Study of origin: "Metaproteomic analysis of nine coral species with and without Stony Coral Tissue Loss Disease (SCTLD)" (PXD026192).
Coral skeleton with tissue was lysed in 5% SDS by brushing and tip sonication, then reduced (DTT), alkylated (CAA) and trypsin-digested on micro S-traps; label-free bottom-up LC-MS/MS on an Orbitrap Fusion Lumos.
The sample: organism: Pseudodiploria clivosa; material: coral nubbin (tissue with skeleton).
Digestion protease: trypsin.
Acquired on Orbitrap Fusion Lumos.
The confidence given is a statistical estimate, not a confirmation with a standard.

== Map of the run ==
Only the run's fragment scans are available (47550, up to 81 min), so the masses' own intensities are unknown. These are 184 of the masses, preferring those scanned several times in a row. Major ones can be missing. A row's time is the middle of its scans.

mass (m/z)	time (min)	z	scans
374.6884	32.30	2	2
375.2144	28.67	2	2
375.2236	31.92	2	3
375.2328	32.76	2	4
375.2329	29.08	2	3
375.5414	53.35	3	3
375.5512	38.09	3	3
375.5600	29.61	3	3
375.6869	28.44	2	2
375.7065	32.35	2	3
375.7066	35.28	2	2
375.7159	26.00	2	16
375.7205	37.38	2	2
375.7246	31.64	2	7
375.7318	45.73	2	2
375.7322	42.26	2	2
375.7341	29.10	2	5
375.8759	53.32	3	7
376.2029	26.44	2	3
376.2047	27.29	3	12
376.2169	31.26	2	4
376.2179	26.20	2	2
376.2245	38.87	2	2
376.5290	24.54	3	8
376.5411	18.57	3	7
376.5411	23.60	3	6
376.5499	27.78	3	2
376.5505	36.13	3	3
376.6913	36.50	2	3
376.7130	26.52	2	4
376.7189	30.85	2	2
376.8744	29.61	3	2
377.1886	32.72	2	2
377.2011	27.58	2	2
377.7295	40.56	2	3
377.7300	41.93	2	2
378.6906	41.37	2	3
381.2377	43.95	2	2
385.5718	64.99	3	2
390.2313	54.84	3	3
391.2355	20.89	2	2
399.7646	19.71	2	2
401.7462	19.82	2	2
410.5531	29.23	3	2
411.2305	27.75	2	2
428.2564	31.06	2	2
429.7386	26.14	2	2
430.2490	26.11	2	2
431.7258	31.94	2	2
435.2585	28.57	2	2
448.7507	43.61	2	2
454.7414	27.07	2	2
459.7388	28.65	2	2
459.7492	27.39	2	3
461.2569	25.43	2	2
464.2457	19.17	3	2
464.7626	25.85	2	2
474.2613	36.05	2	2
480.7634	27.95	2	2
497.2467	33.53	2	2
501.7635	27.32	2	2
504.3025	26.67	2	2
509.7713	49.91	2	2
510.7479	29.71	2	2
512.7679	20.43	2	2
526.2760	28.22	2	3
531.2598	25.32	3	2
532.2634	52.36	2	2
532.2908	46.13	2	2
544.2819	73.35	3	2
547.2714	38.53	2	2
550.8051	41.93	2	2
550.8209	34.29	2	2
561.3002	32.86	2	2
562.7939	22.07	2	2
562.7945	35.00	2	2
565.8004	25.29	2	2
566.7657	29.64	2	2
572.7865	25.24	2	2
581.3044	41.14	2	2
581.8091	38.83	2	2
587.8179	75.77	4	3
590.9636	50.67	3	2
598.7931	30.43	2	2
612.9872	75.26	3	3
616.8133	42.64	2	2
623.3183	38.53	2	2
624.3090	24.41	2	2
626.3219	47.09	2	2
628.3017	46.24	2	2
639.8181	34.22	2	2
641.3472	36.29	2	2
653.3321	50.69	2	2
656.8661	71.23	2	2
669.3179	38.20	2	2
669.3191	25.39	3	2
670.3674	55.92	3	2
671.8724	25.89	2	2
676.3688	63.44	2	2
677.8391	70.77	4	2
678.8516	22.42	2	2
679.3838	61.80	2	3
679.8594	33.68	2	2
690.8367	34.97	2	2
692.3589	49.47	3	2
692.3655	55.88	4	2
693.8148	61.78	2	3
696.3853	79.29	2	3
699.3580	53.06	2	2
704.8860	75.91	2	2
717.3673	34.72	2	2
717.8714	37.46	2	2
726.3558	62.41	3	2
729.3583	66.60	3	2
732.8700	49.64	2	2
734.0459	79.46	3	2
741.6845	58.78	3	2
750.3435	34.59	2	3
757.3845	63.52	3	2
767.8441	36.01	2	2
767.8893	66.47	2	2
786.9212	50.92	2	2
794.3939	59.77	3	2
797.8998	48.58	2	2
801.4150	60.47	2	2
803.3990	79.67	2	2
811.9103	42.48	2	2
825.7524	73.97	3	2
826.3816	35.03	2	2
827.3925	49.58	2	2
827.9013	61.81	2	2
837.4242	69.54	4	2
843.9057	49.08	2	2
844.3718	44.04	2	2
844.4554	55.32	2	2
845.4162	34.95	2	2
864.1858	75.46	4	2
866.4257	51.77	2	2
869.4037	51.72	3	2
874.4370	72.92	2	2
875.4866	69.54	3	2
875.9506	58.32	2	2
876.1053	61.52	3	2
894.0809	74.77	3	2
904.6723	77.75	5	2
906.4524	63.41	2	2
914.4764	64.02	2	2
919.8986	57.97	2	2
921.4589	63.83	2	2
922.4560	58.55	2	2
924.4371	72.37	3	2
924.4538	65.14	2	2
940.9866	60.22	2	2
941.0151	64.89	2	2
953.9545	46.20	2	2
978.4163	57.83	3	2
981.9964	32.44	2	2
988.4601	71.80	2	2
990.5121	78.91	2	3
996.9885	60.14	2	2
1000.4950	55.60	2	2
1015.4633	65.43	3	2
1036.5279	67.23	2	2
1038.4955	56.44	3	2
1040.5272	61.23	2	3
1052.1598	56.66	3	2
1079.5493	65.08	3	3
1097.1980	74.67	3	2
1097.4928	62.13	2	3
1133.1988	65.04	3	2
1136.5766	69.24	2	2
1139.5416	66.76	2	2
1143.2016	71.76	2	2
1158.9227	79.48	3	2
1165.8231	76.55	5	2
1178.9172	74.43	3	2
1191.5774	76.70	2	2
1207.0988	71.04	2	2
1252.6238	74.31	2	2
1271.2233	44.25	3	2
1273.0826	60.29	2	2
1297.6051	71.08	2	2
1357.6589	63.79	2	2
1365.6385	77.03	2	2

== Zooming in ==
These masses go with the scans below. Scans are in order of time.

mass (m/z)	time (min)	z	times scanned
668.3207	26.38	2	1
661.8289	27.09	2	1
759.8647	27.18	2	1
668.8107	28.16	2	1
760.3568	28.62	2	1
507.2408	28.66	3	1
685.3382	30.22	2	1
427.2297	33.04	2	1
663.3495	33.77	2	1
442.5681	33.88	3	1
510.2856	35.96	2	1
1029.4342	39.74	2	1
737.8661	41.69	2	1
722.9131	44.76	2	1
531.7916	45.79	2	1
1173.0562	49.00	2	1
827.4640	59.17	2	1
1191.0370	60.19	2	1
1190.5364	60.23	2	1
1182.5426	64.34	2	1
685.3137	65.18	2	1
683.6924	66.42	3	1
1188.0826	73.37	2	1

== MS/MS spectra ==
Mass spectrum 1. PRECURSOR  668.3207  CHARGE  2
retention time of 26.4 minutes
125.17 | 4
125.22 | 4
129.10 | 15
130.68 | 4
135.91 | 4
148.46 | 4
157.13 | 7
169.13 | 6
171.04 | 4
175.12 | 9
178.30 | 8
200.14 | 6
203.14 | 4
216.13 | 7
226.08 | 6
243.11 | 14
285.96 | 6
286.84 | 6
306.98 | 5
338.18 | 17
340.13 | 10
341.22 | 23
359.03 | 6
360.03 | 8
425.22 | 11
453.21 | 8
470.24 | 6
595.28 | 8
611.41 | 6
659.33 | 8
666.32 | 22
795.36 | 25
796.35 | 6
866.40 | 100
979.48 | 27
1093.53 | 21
Assignments: y1 at 175.12, b3-NH3 at 226.08, b3 at 243.11, y2 at 338.18, b4-NH3 at 340.13, b5-NH3 at 453.21, b5 at 470.24, y4 at 595.28, y5 at 666.32, y6 at 795.36, y7 at 866.40, y8 at 979.48, y9 at 1093.53
Proposed sequence: GGQNIAEAQEYR, probability 99%

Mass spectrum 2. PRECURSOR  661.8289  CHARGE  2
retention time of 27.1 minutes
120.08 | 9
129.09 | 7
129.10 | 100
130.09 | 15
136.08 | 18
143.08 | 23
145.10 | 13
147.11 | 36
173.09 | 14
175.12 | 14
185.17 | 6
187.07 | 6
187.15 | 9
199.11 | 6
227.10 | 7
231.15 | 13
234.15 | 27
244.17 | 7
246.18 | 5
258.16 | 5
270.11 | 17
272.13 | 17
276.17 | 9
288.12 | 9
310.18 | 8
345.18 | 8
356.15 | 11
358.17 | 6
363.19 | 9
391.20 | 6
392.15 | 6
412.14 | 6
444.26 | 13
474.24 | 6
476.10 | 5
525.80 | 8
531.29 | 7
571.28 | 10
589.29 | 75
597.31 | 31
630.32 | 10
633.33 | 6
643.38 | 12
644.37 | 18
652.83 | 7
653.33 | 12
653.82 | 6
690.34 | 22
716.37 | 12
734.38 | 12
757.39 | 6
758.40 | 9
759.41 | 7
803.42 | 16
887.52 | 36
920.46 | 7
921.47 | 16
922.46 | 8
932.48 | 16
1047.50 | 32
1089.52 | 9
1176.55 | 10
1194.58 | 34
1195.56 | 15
Assignments: no assignments
Proposed sequence: no peptide assigned

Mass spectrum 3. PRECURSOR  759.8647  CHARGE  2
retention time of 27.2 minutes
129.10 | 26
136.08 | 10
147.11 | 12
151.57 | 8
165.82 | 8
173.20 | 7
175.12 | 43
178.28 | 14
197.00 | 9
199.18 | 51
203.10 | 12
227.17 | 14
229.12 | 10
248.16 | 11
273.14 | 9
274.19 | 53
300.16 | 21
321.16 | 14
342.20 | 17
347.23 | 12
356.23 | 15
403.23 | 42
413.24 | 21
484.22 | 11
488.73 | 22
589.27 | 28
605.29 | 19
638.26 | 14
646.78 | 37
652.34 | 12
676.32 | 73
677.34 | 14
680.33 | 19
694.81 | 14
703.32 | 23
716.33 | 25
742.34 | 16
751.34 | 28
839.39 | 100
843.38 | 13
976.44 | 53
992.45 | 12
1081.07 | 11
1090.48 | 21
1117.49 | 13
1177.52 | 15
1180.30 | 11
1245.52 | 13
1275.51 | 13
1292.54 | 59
Assignments: imm. Y at 136.08, y1 at 175.12, a2 at 199.18, b2 at 227.17, ID internal at 229.12, y2 at 274.19, b3 at 342.20, y3 at 403.23, y8++ at 488.73, y10++ at 589.27, y5 at 605.29, y11-NH3++ at 638.26, y11++ at 646.78, a6 at 652.34, y6 at 676.32, b6 at 680.33, y12-NH3++ at 694.81, y12++ at 703.32, precursor-NH3++ at 751.34, y7 at 839.39, y8 at 976.44, y9 at 1090.48, y10 at 1177.52, b11 at 1245.52, y11-NH3 at 1275.51, y11 at 1292.54
Proposed sequence: LIDSNHYASDEVR, probability 99%

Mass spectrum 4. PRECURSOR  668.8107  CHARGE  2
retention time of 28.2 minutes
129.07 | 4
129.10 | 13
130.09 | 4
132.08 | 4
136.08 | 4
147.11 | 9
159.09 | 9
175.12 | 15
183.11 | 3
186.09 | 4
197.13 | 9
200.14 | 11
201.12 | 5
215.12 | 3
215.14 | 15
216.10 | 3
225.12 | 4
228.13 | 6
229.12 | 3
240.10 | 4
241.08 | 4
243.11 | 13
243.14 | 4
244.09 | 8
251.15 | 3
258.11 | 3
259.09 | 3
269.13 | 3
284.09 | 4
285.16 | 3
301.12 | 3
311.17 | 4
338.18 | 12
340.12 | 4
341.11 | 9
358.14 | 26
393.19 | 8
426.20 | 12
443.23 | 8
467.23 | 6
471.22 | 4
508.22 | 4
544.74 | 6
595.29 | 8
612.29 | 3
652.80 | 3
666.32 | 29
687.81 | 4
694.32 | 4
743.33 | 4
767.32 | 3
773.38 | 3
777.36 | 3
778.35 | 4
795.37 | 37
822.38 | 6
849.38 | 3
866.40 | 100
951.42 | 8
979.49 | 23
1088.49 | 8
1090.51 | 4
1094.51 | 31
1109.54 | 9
Relative to scan 1, the neutral mass is about 0.98 Da heavier. Recurring here: scan 1's b3, y1, y2, y4, y5, y6, y7 and y8. Moved by the same mass: scan 1's b5 to 471.22, y9 to 1094.51.
Assignments: imm. Y at 136.08, y1 at 175.12, GQ internal at 186.09, N(+0.98)I-CO internal at 201.12, a3 at 215.12, QN(+0.98)-CO internal at 216.10, N(+0.98)I internal at 229.12, QE-H2O internal at 240.10, b3 at 243.11, QN(+0.98) internal at 244.09, QE internal at 258.11, GQN(+0.98) internal at 301.12, y2 at 338.18, b4-H2O at 340.12, b4-NH3 at 341.11, b4 at 358.14, a5 at 443.23, y3 at 467.23, b5 at 471.22, y4 at 595.29, y5 at 666.32, y6-H2O at 777.36, y6 at 795.37, y7-NH3 at 849.38, y7 at 866.40, y8 at 979.49, y9 at 1094.51
Proposed sequence: GGQN(+0.98)IAEAQEYR, probability 99%

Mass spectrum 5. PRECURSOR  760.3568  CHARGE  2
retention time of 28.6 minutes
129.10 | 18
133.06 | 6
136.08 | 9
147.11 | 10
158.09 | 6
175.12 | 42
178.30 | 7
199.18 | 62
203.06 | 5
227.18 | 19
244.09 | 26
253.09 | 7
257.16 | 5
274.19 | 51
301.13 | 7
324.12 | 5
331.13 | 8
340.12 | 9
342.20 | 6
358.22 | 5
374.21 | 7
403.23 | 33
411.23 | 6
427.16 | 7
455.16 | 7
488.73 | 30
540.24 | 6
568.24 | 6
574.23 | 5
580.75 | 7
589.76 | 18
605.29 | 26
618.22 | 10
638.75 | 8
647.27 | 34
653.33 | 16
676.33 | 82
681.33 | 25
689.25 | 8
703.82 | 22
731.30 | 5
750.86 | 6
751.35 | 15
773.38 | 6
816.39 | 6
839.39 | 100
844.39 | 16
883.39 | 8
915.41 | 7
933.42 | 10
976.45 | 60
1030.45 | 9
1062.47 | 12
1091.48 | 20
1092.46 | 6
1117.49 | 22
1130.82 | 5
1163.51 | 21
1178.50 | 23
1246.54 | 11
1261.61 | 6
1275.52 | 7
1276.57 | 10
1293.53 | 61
Compared with scan 3, this peptide measures about 0.98 Da heavier. The peaks in common include that scan's y1, y2, y3, y5, y6, y7, y8 and y8++. Moved by the same mass, divided by the ion's charge: scan 3's b6 to 681.33, y9 to 1091.48, y10 to 1178.50, y10++ to 589.76, y11 to 1293.53.
Assignments: imm. Y at 136.08, y1-NH3 at 158.09, y1 at 175.12, a2 at 199.18, b2 at 227.18, N(+0.98)H internal at 253.09, y2-NH3 at 257.16, y2 at 274.19, HY internal at 301.13, SN(+0.98)H internal at 340.12, b3 at 342.20, y3 at 403.23, DSN(+0.98)H internal at 455.16, y8++ at 488.73, y10-H2O++ at 580.75, y10++ at 589.76, y5 at 605.29, y11-NH3++ at 638.75, y11++ at 647.27, a6 at 653.33, y6 at 676.33, b6 at 681.33, y12++ at 703.82, precursor-H2O++ at 751.35, a7 at 816.39, y7 at 839.39, b7 at 844.39, b8 at 915.41, y8 at 976.45, y9 at 1091.48, b10 at 1117.49, y10 at 1178.50, b11 at 1246.54, y11-H2O at 1275.52, y11 at 1293.53
Proposed sequence: LIDSN(+0.98)HYASDEVR, probability 99%

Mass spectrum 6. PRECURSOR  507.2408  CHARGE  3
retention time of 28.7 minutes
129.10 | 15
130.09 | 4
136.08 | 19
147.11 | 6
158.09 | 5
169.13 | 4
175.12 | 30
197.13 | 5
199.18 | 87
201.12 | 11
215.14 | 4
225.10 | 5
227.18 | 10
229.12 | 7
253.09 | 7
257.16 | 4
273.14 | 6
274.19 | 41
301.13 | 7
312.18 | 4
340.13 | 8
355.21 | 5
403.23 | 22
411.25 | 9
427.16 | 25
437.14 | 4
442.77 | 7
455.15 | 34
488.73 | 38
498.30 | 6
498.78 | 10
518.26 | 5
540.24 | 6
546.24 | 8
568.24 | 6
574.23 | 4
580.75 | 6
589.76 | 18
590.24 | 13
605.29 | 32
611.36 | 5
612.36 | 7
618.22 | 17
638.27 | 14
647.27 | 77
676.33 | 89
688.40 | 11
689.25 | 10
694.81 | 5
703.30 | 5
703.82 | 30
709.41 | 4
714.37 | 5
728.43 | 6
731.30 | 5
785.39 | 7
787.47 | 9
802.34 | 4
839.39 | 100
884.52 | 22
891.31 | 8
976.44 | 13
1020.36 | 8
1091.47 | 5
Same neutral mass as scan 5, in a different charge state and at about the same time. The peaks in common include that scan's y5, y6, y7, y8, y8++, y10++, y11++ and y12++.
Assignments: imm. Y at 136.08, y1-NH3 at 158.09, y1 at 175.12, a2 at 199.18, ID-CO internal at 201.12, N(+0.98)H-CO internal at 225.10, b2 at 227.18, ID internal at 229.12, N(+0.98)H internal at 253.09, y2-NH3 at 257.16, HY-CO internal at 273.14, y2 at 274.19, HY internal at 301.13, SN(+0.98)H internal at 340.13, y3 at 403.23, DSN(+0.98)H internal at 455.15, y8++ at 488.73, y4 at 518.26, y9++ at 546.24, y10-H2O++ at 580.75, y10++ at 589.76, y5 at 605.29, y11-H2O++ at 638.27, y11++ at 647.27, y6 at 676.33, y12-H2O++ at 694.81, y12++ at 703.82, y7 at 839.39, y8 at 976.44
Proposed sequence: LIDSN(+0.98)HYASDEVR, probability 99%

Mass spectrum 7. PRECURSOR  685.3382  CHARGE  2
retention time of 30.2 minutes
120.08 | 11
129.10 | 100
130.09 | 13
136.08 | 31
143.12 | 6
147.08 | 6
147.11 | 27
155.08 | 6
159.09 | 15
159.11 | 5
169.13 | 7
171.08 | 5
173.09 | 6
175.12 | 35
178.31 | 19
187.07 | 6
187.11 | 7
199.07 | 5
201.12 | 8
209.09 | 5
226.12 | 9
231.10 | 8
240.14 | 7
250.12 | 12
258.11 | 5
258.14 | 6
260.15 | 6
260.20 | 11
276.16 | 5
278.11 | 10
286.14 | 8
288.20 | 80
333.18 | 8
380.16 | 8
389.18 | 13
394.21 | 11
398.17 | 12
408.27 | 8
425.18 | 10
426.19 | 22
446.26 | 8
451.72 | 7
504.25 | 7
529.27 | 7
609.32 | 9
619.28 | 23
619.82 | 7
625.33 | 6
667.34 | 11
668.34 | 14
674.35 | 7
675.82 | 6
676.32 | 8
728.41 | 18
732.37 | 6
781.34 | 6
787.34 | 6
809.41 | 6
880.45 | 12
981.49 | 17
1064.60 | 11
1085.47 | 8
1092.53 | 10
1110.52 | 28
Assignments: no assignments
Proposed sequence: unassigned

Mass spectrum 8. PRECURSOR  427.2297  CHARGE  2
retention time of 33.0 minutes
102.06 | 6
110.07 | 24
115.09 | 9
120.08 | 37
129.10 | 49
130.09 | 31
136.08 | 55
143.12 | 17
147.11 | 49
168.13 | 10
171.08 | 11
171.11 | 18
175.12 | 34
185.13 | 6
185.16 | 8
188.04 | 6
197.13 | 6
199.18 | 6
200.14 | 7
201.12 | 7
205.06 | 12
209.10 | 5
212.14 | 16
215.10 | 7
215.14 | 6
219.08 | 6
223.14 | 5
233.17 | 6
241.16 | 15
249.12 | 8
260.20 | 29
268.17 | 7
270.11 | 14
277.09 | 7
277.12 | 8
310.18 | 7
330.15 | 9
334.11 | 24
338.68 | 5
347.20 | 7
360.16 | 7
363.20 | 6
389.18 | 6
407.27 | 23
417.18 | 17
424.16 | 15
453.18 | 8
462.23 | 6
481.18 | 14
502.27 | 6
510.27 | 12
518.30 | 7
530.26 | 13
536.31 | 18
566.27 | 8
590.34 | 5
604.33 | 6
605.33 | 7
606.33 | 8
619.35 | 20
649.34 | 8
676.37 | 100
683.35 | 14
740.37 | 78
Assignments: imm. E at 102.06, imm. F at 120.08, y1-H2O at 129.10, y1-NH3 at 130.09, a2 at 143.12, y1 at 147.11, b2 at 171.11, y2 at 260.20, GM(+15.99)E internal at 334.11, y3 at 407.27, M(+15.99)EF internal at 424.16, GM(+15.99)EF internal at 481.18, y4-H2O at 518.30, b5-CH4SO at 530.26, y4 at 536.31, y5-CH4SO at 619.35, y6-CH4SO at 676.37, y5 at 683.35, y6 at 740.37
Proposed sequence: LGM(+15.99)EFLK, probability 99%

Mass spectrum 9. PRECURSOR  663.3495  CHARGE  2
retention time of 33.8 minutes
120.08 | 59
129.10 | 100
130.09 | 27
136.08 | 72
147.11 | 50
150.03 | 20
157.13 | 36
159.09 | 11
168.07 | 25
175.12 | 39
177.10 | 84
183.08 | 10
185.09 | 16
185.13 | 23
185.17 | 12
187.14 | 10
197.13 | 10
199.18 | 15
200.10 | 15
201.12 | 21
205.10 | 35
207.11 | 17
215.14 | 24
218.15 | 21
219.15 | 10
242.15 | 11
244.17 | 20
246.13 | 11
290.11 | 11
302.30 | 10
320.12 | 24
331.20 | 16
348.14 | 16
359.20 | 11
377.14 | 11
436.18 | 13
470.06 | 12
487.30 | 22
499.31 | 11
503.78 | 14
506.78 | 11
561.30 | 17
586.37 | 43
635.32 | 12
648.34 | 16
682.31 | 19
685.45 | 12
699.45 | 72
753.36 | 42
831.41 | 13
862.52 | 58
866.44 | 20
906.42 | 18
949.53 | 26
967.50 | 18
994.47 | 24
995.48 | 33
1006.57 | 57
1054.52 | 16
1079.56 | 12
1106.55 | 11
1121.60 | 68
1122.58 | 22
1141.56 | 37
Assignments: imm. F at 120.08, y1-H2O at 129.10, y1-NH3 at 130.09, imm. Y at 136.08, y1 at 147.11, a2 at 177.10, PS internal at 185.09, b2 at 205.10, b3 at 320.12, y3 at 331.20, b4 at 377.14, y4 at 487.30, y9++ at 503.78, y10++ at 561.30, y5 at 586.37, y6 at 699.45, y7 at 862.52, y9 at 1006.57, y10 at 1121.60
Proposed sequence: GFDGSYLVRPSK, probability 99%

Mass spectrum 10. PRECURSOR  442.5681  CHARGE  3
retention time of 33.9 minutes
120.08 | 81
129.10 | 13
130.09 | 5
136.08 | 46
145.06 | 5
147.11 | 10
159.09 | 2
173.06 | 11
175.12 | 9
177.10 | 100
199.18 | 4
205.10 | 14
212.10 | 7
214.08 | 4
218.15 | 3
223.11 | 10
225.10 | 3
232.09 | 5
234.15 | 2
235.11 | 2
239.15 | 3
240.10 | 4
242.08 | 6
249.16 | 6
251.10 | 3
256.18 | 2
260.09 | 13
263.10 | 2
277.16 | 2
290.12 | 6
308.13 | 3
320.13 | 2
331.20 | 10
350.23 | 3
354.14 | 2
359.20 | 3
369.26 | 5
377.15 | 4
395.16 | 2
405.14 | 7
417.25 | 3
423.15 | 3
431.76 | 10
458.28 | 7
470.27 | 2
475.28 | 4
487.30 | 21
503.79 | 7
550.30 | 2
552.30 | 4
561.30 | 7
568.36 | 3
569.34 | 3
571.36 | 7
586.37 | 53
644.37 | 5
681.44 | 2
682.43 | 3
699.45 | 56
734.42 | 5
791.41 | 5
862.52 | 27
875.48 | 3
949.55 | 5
Same neutral mass as scan 9, in a different charge state and at about the same time. The peaks in common include that scan's y1, y3, y4, y5, y6, y7, y9++ and y10++.
Assignments: imm. F at 120.08, y1-H2O at 129.10, y1-NH3 at 130.09, imm. Y at 136.08, GS internal at 145.06, y1 at 147.11, DG internal at 173.06, a2 at 177.10, b2 at 205.10, SY-CO internal at 223.11, y2 at 234.15, FD-CO internal at 235.11, DGS-H2O internal at 242.08, YL-CO internal at 249.16, SY internal at 251.10, VR internal at 256.18, DGS internal at 260.09, FD internal at 263.10, YL internal at 277.16, GSY-H2O internal at 290.12, GSY internal at 308.13, b3 at 320.13, y3 at 331.20, y6++ at 350.23, LVR internal at 369.26, b4 at 377.15, DGSY internal at 423.15, y7++ at 431.76, y4-NH3 at 470.27, y8++ at 475.28, y4 at 487.30, y9++ at 503.79, y10-H2O++ at 552.30, y10++ at 561.30, y5-H2O at 568.36, y5-NH3 at 569.34, y5 at 586.37, y6-H2O at 681.44, y6-NH3 at 682.43, y6 at 699.45, y7 at 862.52, y8 at 949.55
Proposed sequence: GFDGSYLVRPSK, probability 99%

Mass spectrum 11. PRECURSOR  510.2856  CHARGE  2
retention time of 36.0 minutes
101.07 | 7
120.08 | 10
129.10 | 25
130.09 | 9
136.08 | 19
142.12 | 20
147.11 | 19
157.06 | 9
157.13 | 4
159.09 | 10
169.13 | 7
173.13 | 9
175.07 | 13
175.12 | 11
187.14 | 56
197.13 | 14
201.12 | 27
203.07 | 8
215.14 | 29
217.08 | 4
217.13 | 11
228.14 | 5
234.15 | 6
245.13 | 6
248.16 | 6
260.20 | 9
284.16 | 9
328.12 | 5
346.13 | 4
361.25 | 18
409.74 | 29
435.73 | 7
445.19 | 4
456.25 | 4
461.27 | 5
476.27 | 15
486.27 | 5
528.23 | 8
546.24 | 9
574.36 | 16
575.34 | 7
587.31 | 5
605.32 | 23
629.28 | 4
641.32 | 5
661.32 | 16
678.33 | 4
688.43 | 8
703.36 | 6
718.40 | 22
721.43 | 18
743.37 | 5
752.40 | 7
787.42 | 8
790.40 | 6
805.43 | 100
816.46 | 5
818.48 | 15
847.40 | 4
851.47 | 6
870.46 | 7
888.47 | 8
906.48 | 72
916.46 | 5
Assignments: y1-H2O at 129.10, y1-NH3 at 130.09, y1 at 147.11, a2 at 187.14, b2-H2O at 197.13, b2 at 215.14, y2 at 248.16, b3-H2O at 284.16, y3 at 361.25, SIED internal at 445.19, y4 at 476.27, y5-H2O at 587.31, y5 at 605.32, b6-H2O at 641.32, y6 at 718.40, y7-H2O at 787.42, y7 at 805.43
Proposed sequence: TLSIEDITK, probability 98%

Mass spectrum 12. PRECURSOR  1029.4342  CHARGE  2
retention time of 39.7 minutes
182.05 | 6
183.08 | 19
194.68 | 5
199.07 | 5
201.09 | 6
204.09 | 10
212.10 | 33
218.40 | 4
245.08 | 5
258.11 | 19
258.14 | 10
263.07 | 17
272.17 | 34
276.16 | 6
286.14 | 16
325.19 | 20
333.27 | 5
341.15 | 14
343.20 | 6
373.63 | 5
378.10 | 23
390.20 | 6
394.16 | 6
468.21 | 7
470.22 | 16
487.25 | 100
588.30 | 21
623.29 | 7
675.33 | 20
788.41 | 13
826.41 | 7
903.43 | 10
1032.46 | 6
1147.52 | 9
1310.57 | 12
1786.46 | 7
Assignments: b2-H2O at 183.08, b2 at 201.09, PN internal at 212.10, DE internal at 245.08, b3 at 258.11, y2-H2O at 258.14, M(+15.99)N(+0.98) internal at 263.07, y2 at 276.16, GVE internal at 286.14, PNE internal at 341.15, y3 at 390.20, b5-H2O at 468.21, y4-NH3 at 470.22, y4 at 487.25, y5 at 588.30, y6 at 675.33, y7 at 788.41, y8 at 903.43, y10 at 1147.52, y11 at 1310.57
Proposed sequence: EAGVEM(+15.99)N(+0.98)YDEDLSTPNEK, probability 65%; else EAGVEM(+15.99)NYDEDLSTPNEK selected as M+1, probability 25%
The extra dalton could be deamidation or an isotope peak.

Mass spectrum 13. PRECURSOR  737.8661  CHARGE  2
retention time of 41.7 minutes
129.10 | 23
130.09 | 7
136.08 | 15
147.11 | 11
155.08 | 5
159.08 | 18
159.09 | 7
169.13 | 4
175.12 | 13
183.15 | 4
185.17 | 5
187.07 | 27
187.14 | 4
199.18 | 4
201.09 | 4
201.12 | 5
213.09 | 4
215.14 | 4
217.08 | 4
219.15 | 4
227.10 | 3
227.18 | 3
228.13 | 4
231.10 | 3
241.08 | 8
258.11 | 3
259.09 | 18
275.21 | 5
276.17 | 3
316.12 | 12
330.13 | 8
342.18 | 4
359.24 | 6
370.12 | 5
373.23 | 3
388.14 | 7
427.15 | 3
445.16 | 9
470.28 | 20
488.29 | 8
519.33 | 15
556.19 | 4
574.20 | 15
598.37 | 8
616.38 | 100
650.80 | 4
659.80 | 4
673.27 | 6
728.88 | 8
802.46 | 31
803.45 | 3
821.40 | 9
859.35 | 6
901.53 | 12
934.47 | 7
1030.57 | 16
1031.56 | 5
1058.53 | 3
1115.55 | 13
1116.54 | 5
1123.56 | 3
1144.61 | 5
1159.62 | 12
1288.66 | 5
Assignments: y1-H2O at 129.10, y1-NH3 at 130.09, y1 at 147.11, a2 at 159.08, imm. W at 159.09, b2 at 187.07, AE internal at 201.09, EE-CO internal at 231.10, EE-H2O internal at 241.08, EE internal at 259.09, y2 at 275.21, FK internal at 276.17, b3 at 316.12, AEE internal at 330.13, PPF internal at 342.18, EEE-H2O internal at 370.12, PFK internal at 373.23, EEE internal at 388.14, b4-H2O at 427.15, b4 at 445.16, PPFK internal at 470.28, y4 at 519.33, b5-H2O at 556.19, b5 at 574.20, y5 at 616.38, b6 at 673.27, y6 at 802.46, b7 at 859.35, y7 at 901.53, y8 at 1030.57, y9 at 1159.62, y10 at 1288.66
Proposed sequence: DAEEEVWPPFKK, probability 99%

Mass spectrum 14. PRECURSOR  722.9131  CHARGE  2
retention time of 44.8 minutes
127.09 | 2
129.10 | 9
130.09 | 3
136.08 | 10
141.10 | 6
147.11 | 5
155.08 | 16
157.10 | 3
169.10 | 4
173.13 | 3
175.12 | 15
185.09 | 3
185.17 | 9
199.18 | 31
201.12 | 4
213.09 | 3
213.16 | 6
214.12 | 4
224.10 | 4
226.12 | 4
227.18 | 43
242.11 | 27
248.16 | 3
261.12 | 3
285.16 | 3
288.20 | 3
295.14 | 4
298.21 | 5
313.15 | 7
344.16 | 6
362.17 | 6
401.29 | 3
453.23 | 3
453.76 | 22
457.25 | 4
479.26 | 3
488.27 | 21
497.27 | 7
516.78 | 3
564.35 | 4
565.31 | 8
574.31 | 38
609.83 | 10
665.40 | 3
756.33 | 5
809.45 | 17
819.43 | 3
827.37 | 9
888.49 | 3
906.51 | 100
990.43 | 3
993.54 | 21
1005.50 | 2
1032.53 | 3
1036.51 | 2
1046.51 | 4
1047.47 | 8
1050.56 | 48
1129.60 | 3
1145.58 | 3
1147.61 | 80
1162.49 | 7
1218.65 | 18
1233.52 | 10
Assignments: PG-CO internal at 127.09, imm. Y at 136.08, AP-CO internal at 141.10, PG internal at 155.08, SP-CO internal at 157.10, AP internal at 169.10, y1 at 175.12, SP internal at 185.09, a2 at 199.18, PGS-H2O internal at 224.10, APG internal at 226.12, b2 at 227.18, PGS internal at 242.11, y2 at 288.20, b3 at 298.21, APGS internal at 313.15, y3 at 401.29, y8++ at 453.76, y9-H2O++ at 488.27, y9++ at 497.27, y10-H2O++ at 516.78, y4 at 564.35, y11-H2O++ at 565.31, y11++ at 574.31, y12++ at 609.83, y5 at 665.40, y7 at 809.45, y8-H2O at 888.49, y8 at 906.51, y9 at 993.54, y10 at 1050.56, y11-H2O at 1129.60, y11 at 1147.61, y12 at 1218.65
Proposed sequence: LLAPGSPSGTYLIR, probability 99%

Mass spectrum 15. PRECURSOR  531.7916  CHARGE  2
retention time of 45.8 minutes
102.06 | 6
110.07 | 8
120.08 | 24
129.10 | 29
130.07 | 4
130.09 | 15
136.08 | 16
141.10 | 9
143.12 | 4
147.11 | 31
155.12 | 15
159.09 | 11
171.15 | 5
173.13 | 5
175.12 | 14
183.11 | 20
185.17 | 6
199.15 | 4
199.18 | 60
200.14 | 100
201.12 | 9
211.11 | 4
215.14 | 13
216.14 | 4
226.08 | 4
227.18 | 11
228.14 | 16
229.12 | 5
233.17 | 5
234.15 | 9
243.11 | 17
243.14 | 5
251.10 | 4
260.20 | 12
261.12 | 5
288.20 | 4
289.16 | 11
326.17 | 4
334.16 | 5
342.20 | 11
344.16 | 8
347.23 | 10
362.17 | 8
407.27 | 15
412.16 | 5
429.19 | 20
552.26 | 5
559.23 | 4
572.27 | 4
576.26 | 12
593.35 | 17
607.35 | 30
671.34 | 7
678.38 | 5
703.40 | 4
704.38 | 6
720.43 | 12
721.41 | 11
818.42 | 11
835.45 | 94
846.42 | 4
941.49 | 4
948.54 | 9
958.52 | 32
Assignments: imm. F at 120.08, y1-H2O at 129.10, y1-NH3 at 130.09, y1 at 147.11, imm. W at 159.09, a2 at 200.14, b2-NH3 at 211.11, b2 at 228.14, NQ internal at 243.11, y2 at 260.20, WF internal at 334.16, y3 at 407.27, NQW internal at 429.19, NQWF internal at 576.26, y4 at 593.35, y5-NH3 at 704.38, y5 at 721.41, y6-NH3 at 818.42, y6 at 835.45, y7 at 948.54
Proposed sequence: NINQWFIK, probability 99%

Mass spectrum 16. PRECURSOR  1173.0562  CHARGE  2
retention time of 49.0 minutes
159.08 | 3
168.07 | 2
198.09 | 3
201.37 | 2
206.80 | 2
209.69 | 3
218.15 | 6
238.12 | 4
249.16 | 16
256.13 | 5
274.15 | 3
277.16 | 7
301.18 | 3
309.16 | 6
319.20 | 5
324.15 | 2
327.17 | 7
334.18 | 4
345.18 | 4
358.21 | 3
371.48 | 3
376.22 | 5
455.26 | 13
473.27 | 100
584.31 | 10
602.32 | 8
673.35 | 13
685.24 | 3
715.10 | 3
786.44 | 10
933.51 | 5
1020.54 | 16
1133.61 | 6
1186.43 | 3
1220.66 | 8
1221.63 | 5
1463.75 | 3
Assignments: GT internal at 159.08, y2 at 218.15, PGT-H2O internal at 238.12, a2 at 249.16, PGT internal at 256.13, b2 at 277.16, y3-H2O at 301.18, y3 at 319.20, PGTA internal at 327.17, b3 at 334.18, y4-H2O at 358.21, y4 at 376.22, y5-H2O at 455.26, y5 at 473.27, y6-H2O at 584.31, y6 at 602.32, y7 at 673.35, y8 at 786.44, y9 at 933.51, y10 at 1020.54, y11 at 1133.61, y12 at 1220.66, y14 at 1463.75
Proposed sequence: YIGTEGGGM(+15.99)DQSISFLAEPGTAK, probability 99%

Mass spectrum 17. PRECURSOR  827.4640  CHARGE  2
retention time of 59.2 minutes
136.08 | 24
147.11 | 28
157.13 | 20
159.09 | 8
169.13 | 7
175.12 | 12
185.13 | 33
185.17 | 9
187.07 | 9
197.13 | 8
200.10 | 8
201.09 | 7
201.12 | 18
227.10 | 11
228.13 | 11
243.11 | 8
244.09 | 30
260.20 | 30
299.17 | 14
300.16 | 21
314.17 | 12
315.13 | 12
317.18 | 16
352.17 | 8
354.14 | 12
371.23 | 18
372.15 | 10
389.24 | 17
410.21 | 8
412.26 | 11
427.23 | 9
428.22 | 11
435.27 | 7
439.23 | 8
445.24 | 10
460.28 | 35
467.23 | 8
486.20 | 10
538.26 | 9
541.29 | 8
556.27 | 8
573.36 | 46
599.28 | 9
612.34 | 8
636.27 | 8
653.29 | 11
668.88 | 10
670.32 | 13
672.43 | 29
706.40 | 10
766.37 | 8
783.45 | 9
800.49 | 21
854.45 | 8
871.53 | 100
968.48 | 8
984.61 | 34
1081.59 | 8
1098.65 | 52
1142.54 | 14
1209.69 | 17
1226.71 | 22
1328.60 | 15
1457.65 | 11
Assignments: y1 at 147.11, a2 at 157.13, b2 at 185.13, AN(+0.98) internal at 187.07, AQ internal at 200.10, AE internal at 201.09, NI internal at 228.13, QN internal at 243.11, N(+0.98)Q internal at 244.09, y2 at 260.20, NIA internal at 299.17, b3 at 300.16, LAE internal at 314.17, AN(+0.98)Q internal at 315.13, y3-H2O at 371.23, N(+0.98)QQ internal at 372.15, y3 at 389.24, b4-H2O at 410.21, IAQV internal at 412.26, QNIA internal at 427.23, b4 at 428.22, y4 at 460.28, N(+0.98)QQN internal at 486.20, b5-H2O at 538.26, b5 at 556.27, y5 at 573.36, b6-NH3 at 653.29, y12-H2O++ at 668.88, b6 at 670.32, y6 at 672.43, b7-NH3 at 766.37, y7 at 800.49, y8 at 871.53, y9 at 984.61, y10 at 1098.65, y11-NH3 at 1209.69, y11 at 1226.71
Proposed sequence: LAN(+0.98)QQNIAQVLAELK, probability 95%; else LANQ(+0.98)QNIAQVLAELK, probability 5%
Localization is not certain.

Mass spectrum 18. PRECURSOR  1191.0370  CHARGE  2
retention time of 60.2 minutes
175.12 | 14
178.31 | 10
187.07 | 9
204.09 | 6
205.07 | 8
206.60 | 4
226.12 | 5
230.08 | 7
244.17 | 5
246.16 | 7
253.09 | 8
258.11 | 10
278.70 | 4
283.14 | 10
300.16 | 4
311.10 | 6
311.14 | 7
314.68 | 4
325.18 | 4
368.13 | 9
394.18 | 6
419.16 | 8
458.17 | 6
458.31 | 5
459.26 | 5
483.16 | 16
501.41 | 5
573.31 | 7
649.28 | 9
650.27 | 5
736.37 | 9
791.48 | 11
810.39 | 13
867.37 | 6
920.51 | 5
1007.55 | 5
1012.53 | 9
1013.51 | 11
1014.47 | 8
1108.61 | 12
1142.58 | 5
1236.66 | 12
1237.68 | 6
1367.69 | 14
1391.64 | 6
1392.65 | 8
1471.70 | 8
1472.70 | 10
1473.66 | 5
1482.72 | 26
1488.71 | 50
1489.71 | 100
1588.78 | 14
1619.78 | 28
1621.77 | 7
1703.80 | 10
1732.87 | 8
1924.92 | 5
Assignments: y1 at 175.12, a2 at 283.14, b2 at 311.14, b3-CH4SO at 394.18, b3 at 458.17, y4 at 459.26, M(+15.99)GYN(+0.98) internal at 483.16, y5 at 573.31, y6 at 736.37, y8 at 1012.53, y11 at 1391.64, y11 isotope at 1392.65, y12-NH3 at 1471.70, y12-NH3 isotope at 1472.70, y12 at 1488.71, y12 isotope at 1489.71
Proposed sequence: FYM(+15.99)GYN(+0.98)VPSYEYLYNLGNR selected as M+1, probability 85%

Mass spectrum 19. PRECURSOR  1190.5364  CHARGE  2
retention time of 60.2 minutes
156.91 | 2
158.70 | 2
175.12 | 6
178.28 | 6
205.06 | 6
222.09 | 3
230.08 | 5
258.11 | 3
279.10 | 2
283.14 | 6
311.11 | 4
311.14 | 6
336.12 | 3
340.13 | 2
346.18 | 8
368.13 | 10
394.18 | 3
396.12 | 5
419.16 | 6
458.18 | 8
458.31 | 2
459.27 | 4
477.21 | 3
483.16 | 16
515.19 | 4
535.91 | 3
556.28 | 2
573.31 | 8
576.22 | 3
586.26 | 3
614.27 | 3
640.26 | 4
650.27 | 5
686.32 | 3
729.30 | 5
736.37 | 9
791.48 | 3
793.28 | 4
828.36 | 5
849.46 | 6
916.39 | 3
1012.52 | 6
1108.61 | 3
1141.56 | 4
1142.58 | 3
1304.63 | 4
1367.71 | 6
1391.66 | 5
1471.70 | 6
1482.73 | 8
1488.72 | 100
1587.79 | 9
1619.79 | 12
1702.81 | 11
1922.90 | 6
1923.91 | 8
Assignments: y1 at 175.12, M(+15.99)G internal at 205.06, a2 at 283.14, YM(+15.99) internal at 311.11, b2 at 311.14, GYN(+0.98) internal at 336.12, y3 at 346.18, YM(+15.99)G internal at 368.13, b3-CH4SO at 394.18, b3 at 458.18, y4 at 459.27, M(+15.99)GYN(+0.98) internal at 483.16, b4 at 515.19, y5-NH3 at 556.28, y5 at 573.31, PSYEY internal at 640.26, y6 at 736.37, b6 at 793.28, b7-CH4SO at 828.36, y7 at 849.46, y8 at 1012.52, y9 at 1141.56, y10 at 1304.63, y11 at 1391.66, y12-NH3 at 1471.70, y12 at 1488.72, y13 at 1587.79, y14 at 1702.81, y16 at 1922.90, y16 isotope at 1923.91
Proposed sequence: FYM(+15.99)GYN(+0.98)VPSYEYLYNLGNR, probability 99%

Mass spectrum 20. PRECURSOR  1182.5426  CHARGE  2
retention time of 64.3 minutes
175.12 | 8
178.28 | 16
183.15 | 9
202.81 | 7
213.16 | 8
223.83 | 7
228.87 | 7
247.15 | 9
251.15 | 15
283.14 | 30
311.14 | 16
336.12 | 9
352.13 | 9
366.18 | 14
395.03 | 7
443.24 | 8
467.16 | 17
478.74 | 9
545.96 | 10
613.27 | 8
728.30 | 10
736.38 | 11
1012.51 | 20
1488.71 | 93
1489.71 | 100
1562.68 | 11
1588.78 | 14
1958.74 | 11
Assignments: y1 at 175.12, a2 at 283.14, b2 at 311.14, YMG internal at 352.13, y6 at 736.38, y8 at 1012.51, y12 at 1488.71, y12 isotope at 1489.71
Proposed sequence: FYMGYNVPSYEYLYNLGNR selected as M+1, probability 45%; else FYMGYN(+0.98)VPSYEYLYNLGNR, probability 45%
The extra dalton could be deamidation or an isotope peak.

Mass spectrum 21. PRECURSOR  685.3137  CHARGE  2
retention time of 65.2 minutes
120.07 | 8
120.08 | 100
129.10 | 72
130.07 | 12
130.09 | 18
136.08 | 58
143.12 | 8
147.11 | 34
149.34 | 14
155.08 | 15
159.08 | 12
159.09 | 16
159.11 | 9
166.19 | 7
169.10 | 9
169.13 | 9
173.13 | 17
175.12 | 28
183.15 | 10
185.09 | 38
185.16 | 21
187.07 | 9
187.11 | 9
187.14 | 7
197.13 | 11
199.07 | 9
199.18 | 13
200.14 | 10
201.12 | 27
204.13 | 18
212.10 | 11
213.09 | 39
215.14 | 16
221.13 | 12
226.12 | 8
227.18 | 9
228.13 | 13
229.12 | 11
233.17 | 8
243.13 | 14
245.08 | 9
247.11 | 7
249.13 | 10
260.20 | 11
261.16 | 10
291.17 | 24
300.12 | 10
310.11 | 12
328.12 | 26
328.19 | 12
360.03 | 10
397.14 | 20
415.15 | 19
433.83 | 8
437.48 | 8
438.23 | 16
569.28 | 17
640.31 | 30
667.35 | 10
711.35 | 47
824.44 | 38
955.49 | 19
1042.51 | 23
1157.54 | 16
Assignments: imm. F at 120.08, y1-H2O at 129.10, y1-NH3 at 130.09, y1 at 147.11, a2 at 185.09, y2-NH3 at 187.11, y2 at 204.13, b2 at 213.09, y3 at 291.17, a3 at 300.12, b3-H2O at 310.11, b3 at 328.12, b4-H2O at 397.14, b4 at 415.15, y4 at 438.23, y5 at 569.28, y6 at 640.31, y7 at 711.35, y8 at 824.44, y9 at 955.49, y10 at 1042.51, y11 at 1157.54
Proposed sequence: DPN(+0.98)SMLAAMFSGK, probability 99%

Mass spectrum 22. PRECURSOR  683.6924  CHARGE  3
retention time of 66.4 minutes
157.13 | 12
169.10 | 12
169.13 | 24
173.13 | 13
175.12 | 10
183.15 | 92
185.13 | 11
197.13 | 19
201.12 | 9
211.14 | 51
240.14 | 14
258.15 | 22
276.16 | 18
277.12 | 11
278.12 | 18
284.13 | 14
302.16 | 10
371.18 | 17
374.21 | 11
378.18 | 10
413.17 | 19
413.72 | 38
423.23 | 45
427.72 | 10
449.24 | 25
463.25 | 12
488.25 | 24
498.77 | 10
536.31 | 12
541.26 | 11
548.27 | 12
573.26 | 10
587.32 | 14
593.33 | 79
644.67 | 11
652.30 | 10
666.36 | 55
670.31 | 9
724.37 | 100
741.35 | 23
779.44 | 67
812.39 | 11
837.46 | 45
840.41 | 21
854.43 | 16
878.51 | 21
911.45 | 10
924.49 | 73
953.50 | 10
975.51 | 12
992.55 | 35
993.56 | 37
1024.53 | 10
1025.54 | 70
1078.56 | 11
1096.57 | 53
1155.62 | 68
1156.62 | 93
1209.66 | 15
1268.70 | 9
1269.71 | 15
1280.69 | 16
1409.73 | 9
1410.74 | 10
Assignments: no assignments
Proposed sequence: not identified

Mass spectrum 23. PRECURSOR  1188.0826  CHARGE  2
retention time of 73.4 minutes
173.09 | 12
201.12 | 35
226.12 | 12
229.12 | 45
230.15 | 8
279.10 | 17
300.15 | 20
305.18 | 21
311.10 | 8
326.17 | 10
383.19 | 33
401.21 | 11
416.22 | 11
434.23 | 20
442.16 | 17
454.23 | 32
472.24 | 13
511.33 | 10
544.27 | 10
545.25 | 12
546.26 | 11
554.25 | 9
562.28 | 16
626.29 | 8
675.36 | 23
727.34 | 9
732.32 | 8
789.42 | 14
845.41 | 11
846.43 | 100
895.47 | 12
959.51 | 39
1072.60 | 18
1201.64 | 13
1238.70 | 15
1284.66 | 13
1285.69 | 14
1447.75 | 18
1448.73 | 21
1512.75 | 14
Assignments: AT internal at 173.09, DI-CO internal at 201.12, DI internal at 229.12, y2-H2O at 230.15, YD internal at 279.10, y3 at 305.18, y4-H2O at 416.22, y4 at 434.23, y5-H2O at 544.27, y5-NH3 at 545.25, y5 at 562.28, y6 at 675.36, y7 at 789.42, y8 at 846.43, y9 at 959.51, y10 at 1072.60, y11 at 1201.64
Proposed sequence: ELATAYDIYMELLGNLQEGTK selected as M+3, probability 90%

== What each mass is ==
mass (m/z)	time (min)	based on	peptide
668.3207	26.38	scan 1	GGQNIAEAQEYR
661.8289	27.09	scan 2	no label
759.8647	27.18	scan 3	LIDSNHYASDEVR
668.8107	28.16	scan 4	GGQN(+0.98)IAEAQEYR
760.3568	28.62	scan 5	LIDSN(+0.98)HYASDEVR
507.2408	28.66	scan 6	LIDSN(+0.98)HYASDEVR
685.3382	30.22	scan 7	no label
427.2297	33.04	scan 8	LGM(+15.99)EFLK
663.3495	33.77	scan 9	GFDGSYLVRPSK
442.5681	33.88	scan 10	GFDGSYLVRPSK
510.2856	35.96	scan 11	TLSIEDITK
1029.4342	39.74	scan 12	EAGVEM(+15.99)N(+0.98)YDEDLSTPNEK (uncertain)
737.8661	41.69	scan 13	DAEEEVWPPFKK
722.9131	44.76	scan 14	LLAPGSPSGTYLIR
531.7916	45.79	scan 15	NINQWFIK
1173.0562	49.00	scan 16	YIGTEGGGM(+15.99)DQSISFLAEPGTAK
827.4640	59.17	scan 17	LAN(+0.98)QQNIAQVLAELK (site uncertain)
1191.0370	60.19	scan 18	FYM(+15.99)GYN(+0.98)VPSYEYLYNLGNR selected as M+1
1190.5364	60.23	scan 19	FYM(+15.99)GYN(+0.98)VPSYEYLYNLGNR
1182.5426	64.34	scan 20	FYMGYNVPSYEYLYNLGNR selected as M+1 (uncertain)
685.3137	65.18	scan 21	DPN(+0.98)SMLAAMFSGK
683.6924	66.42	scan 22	no label
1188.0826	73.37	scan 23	ELATAYDIYMELLGNLQEGTK selected as M+3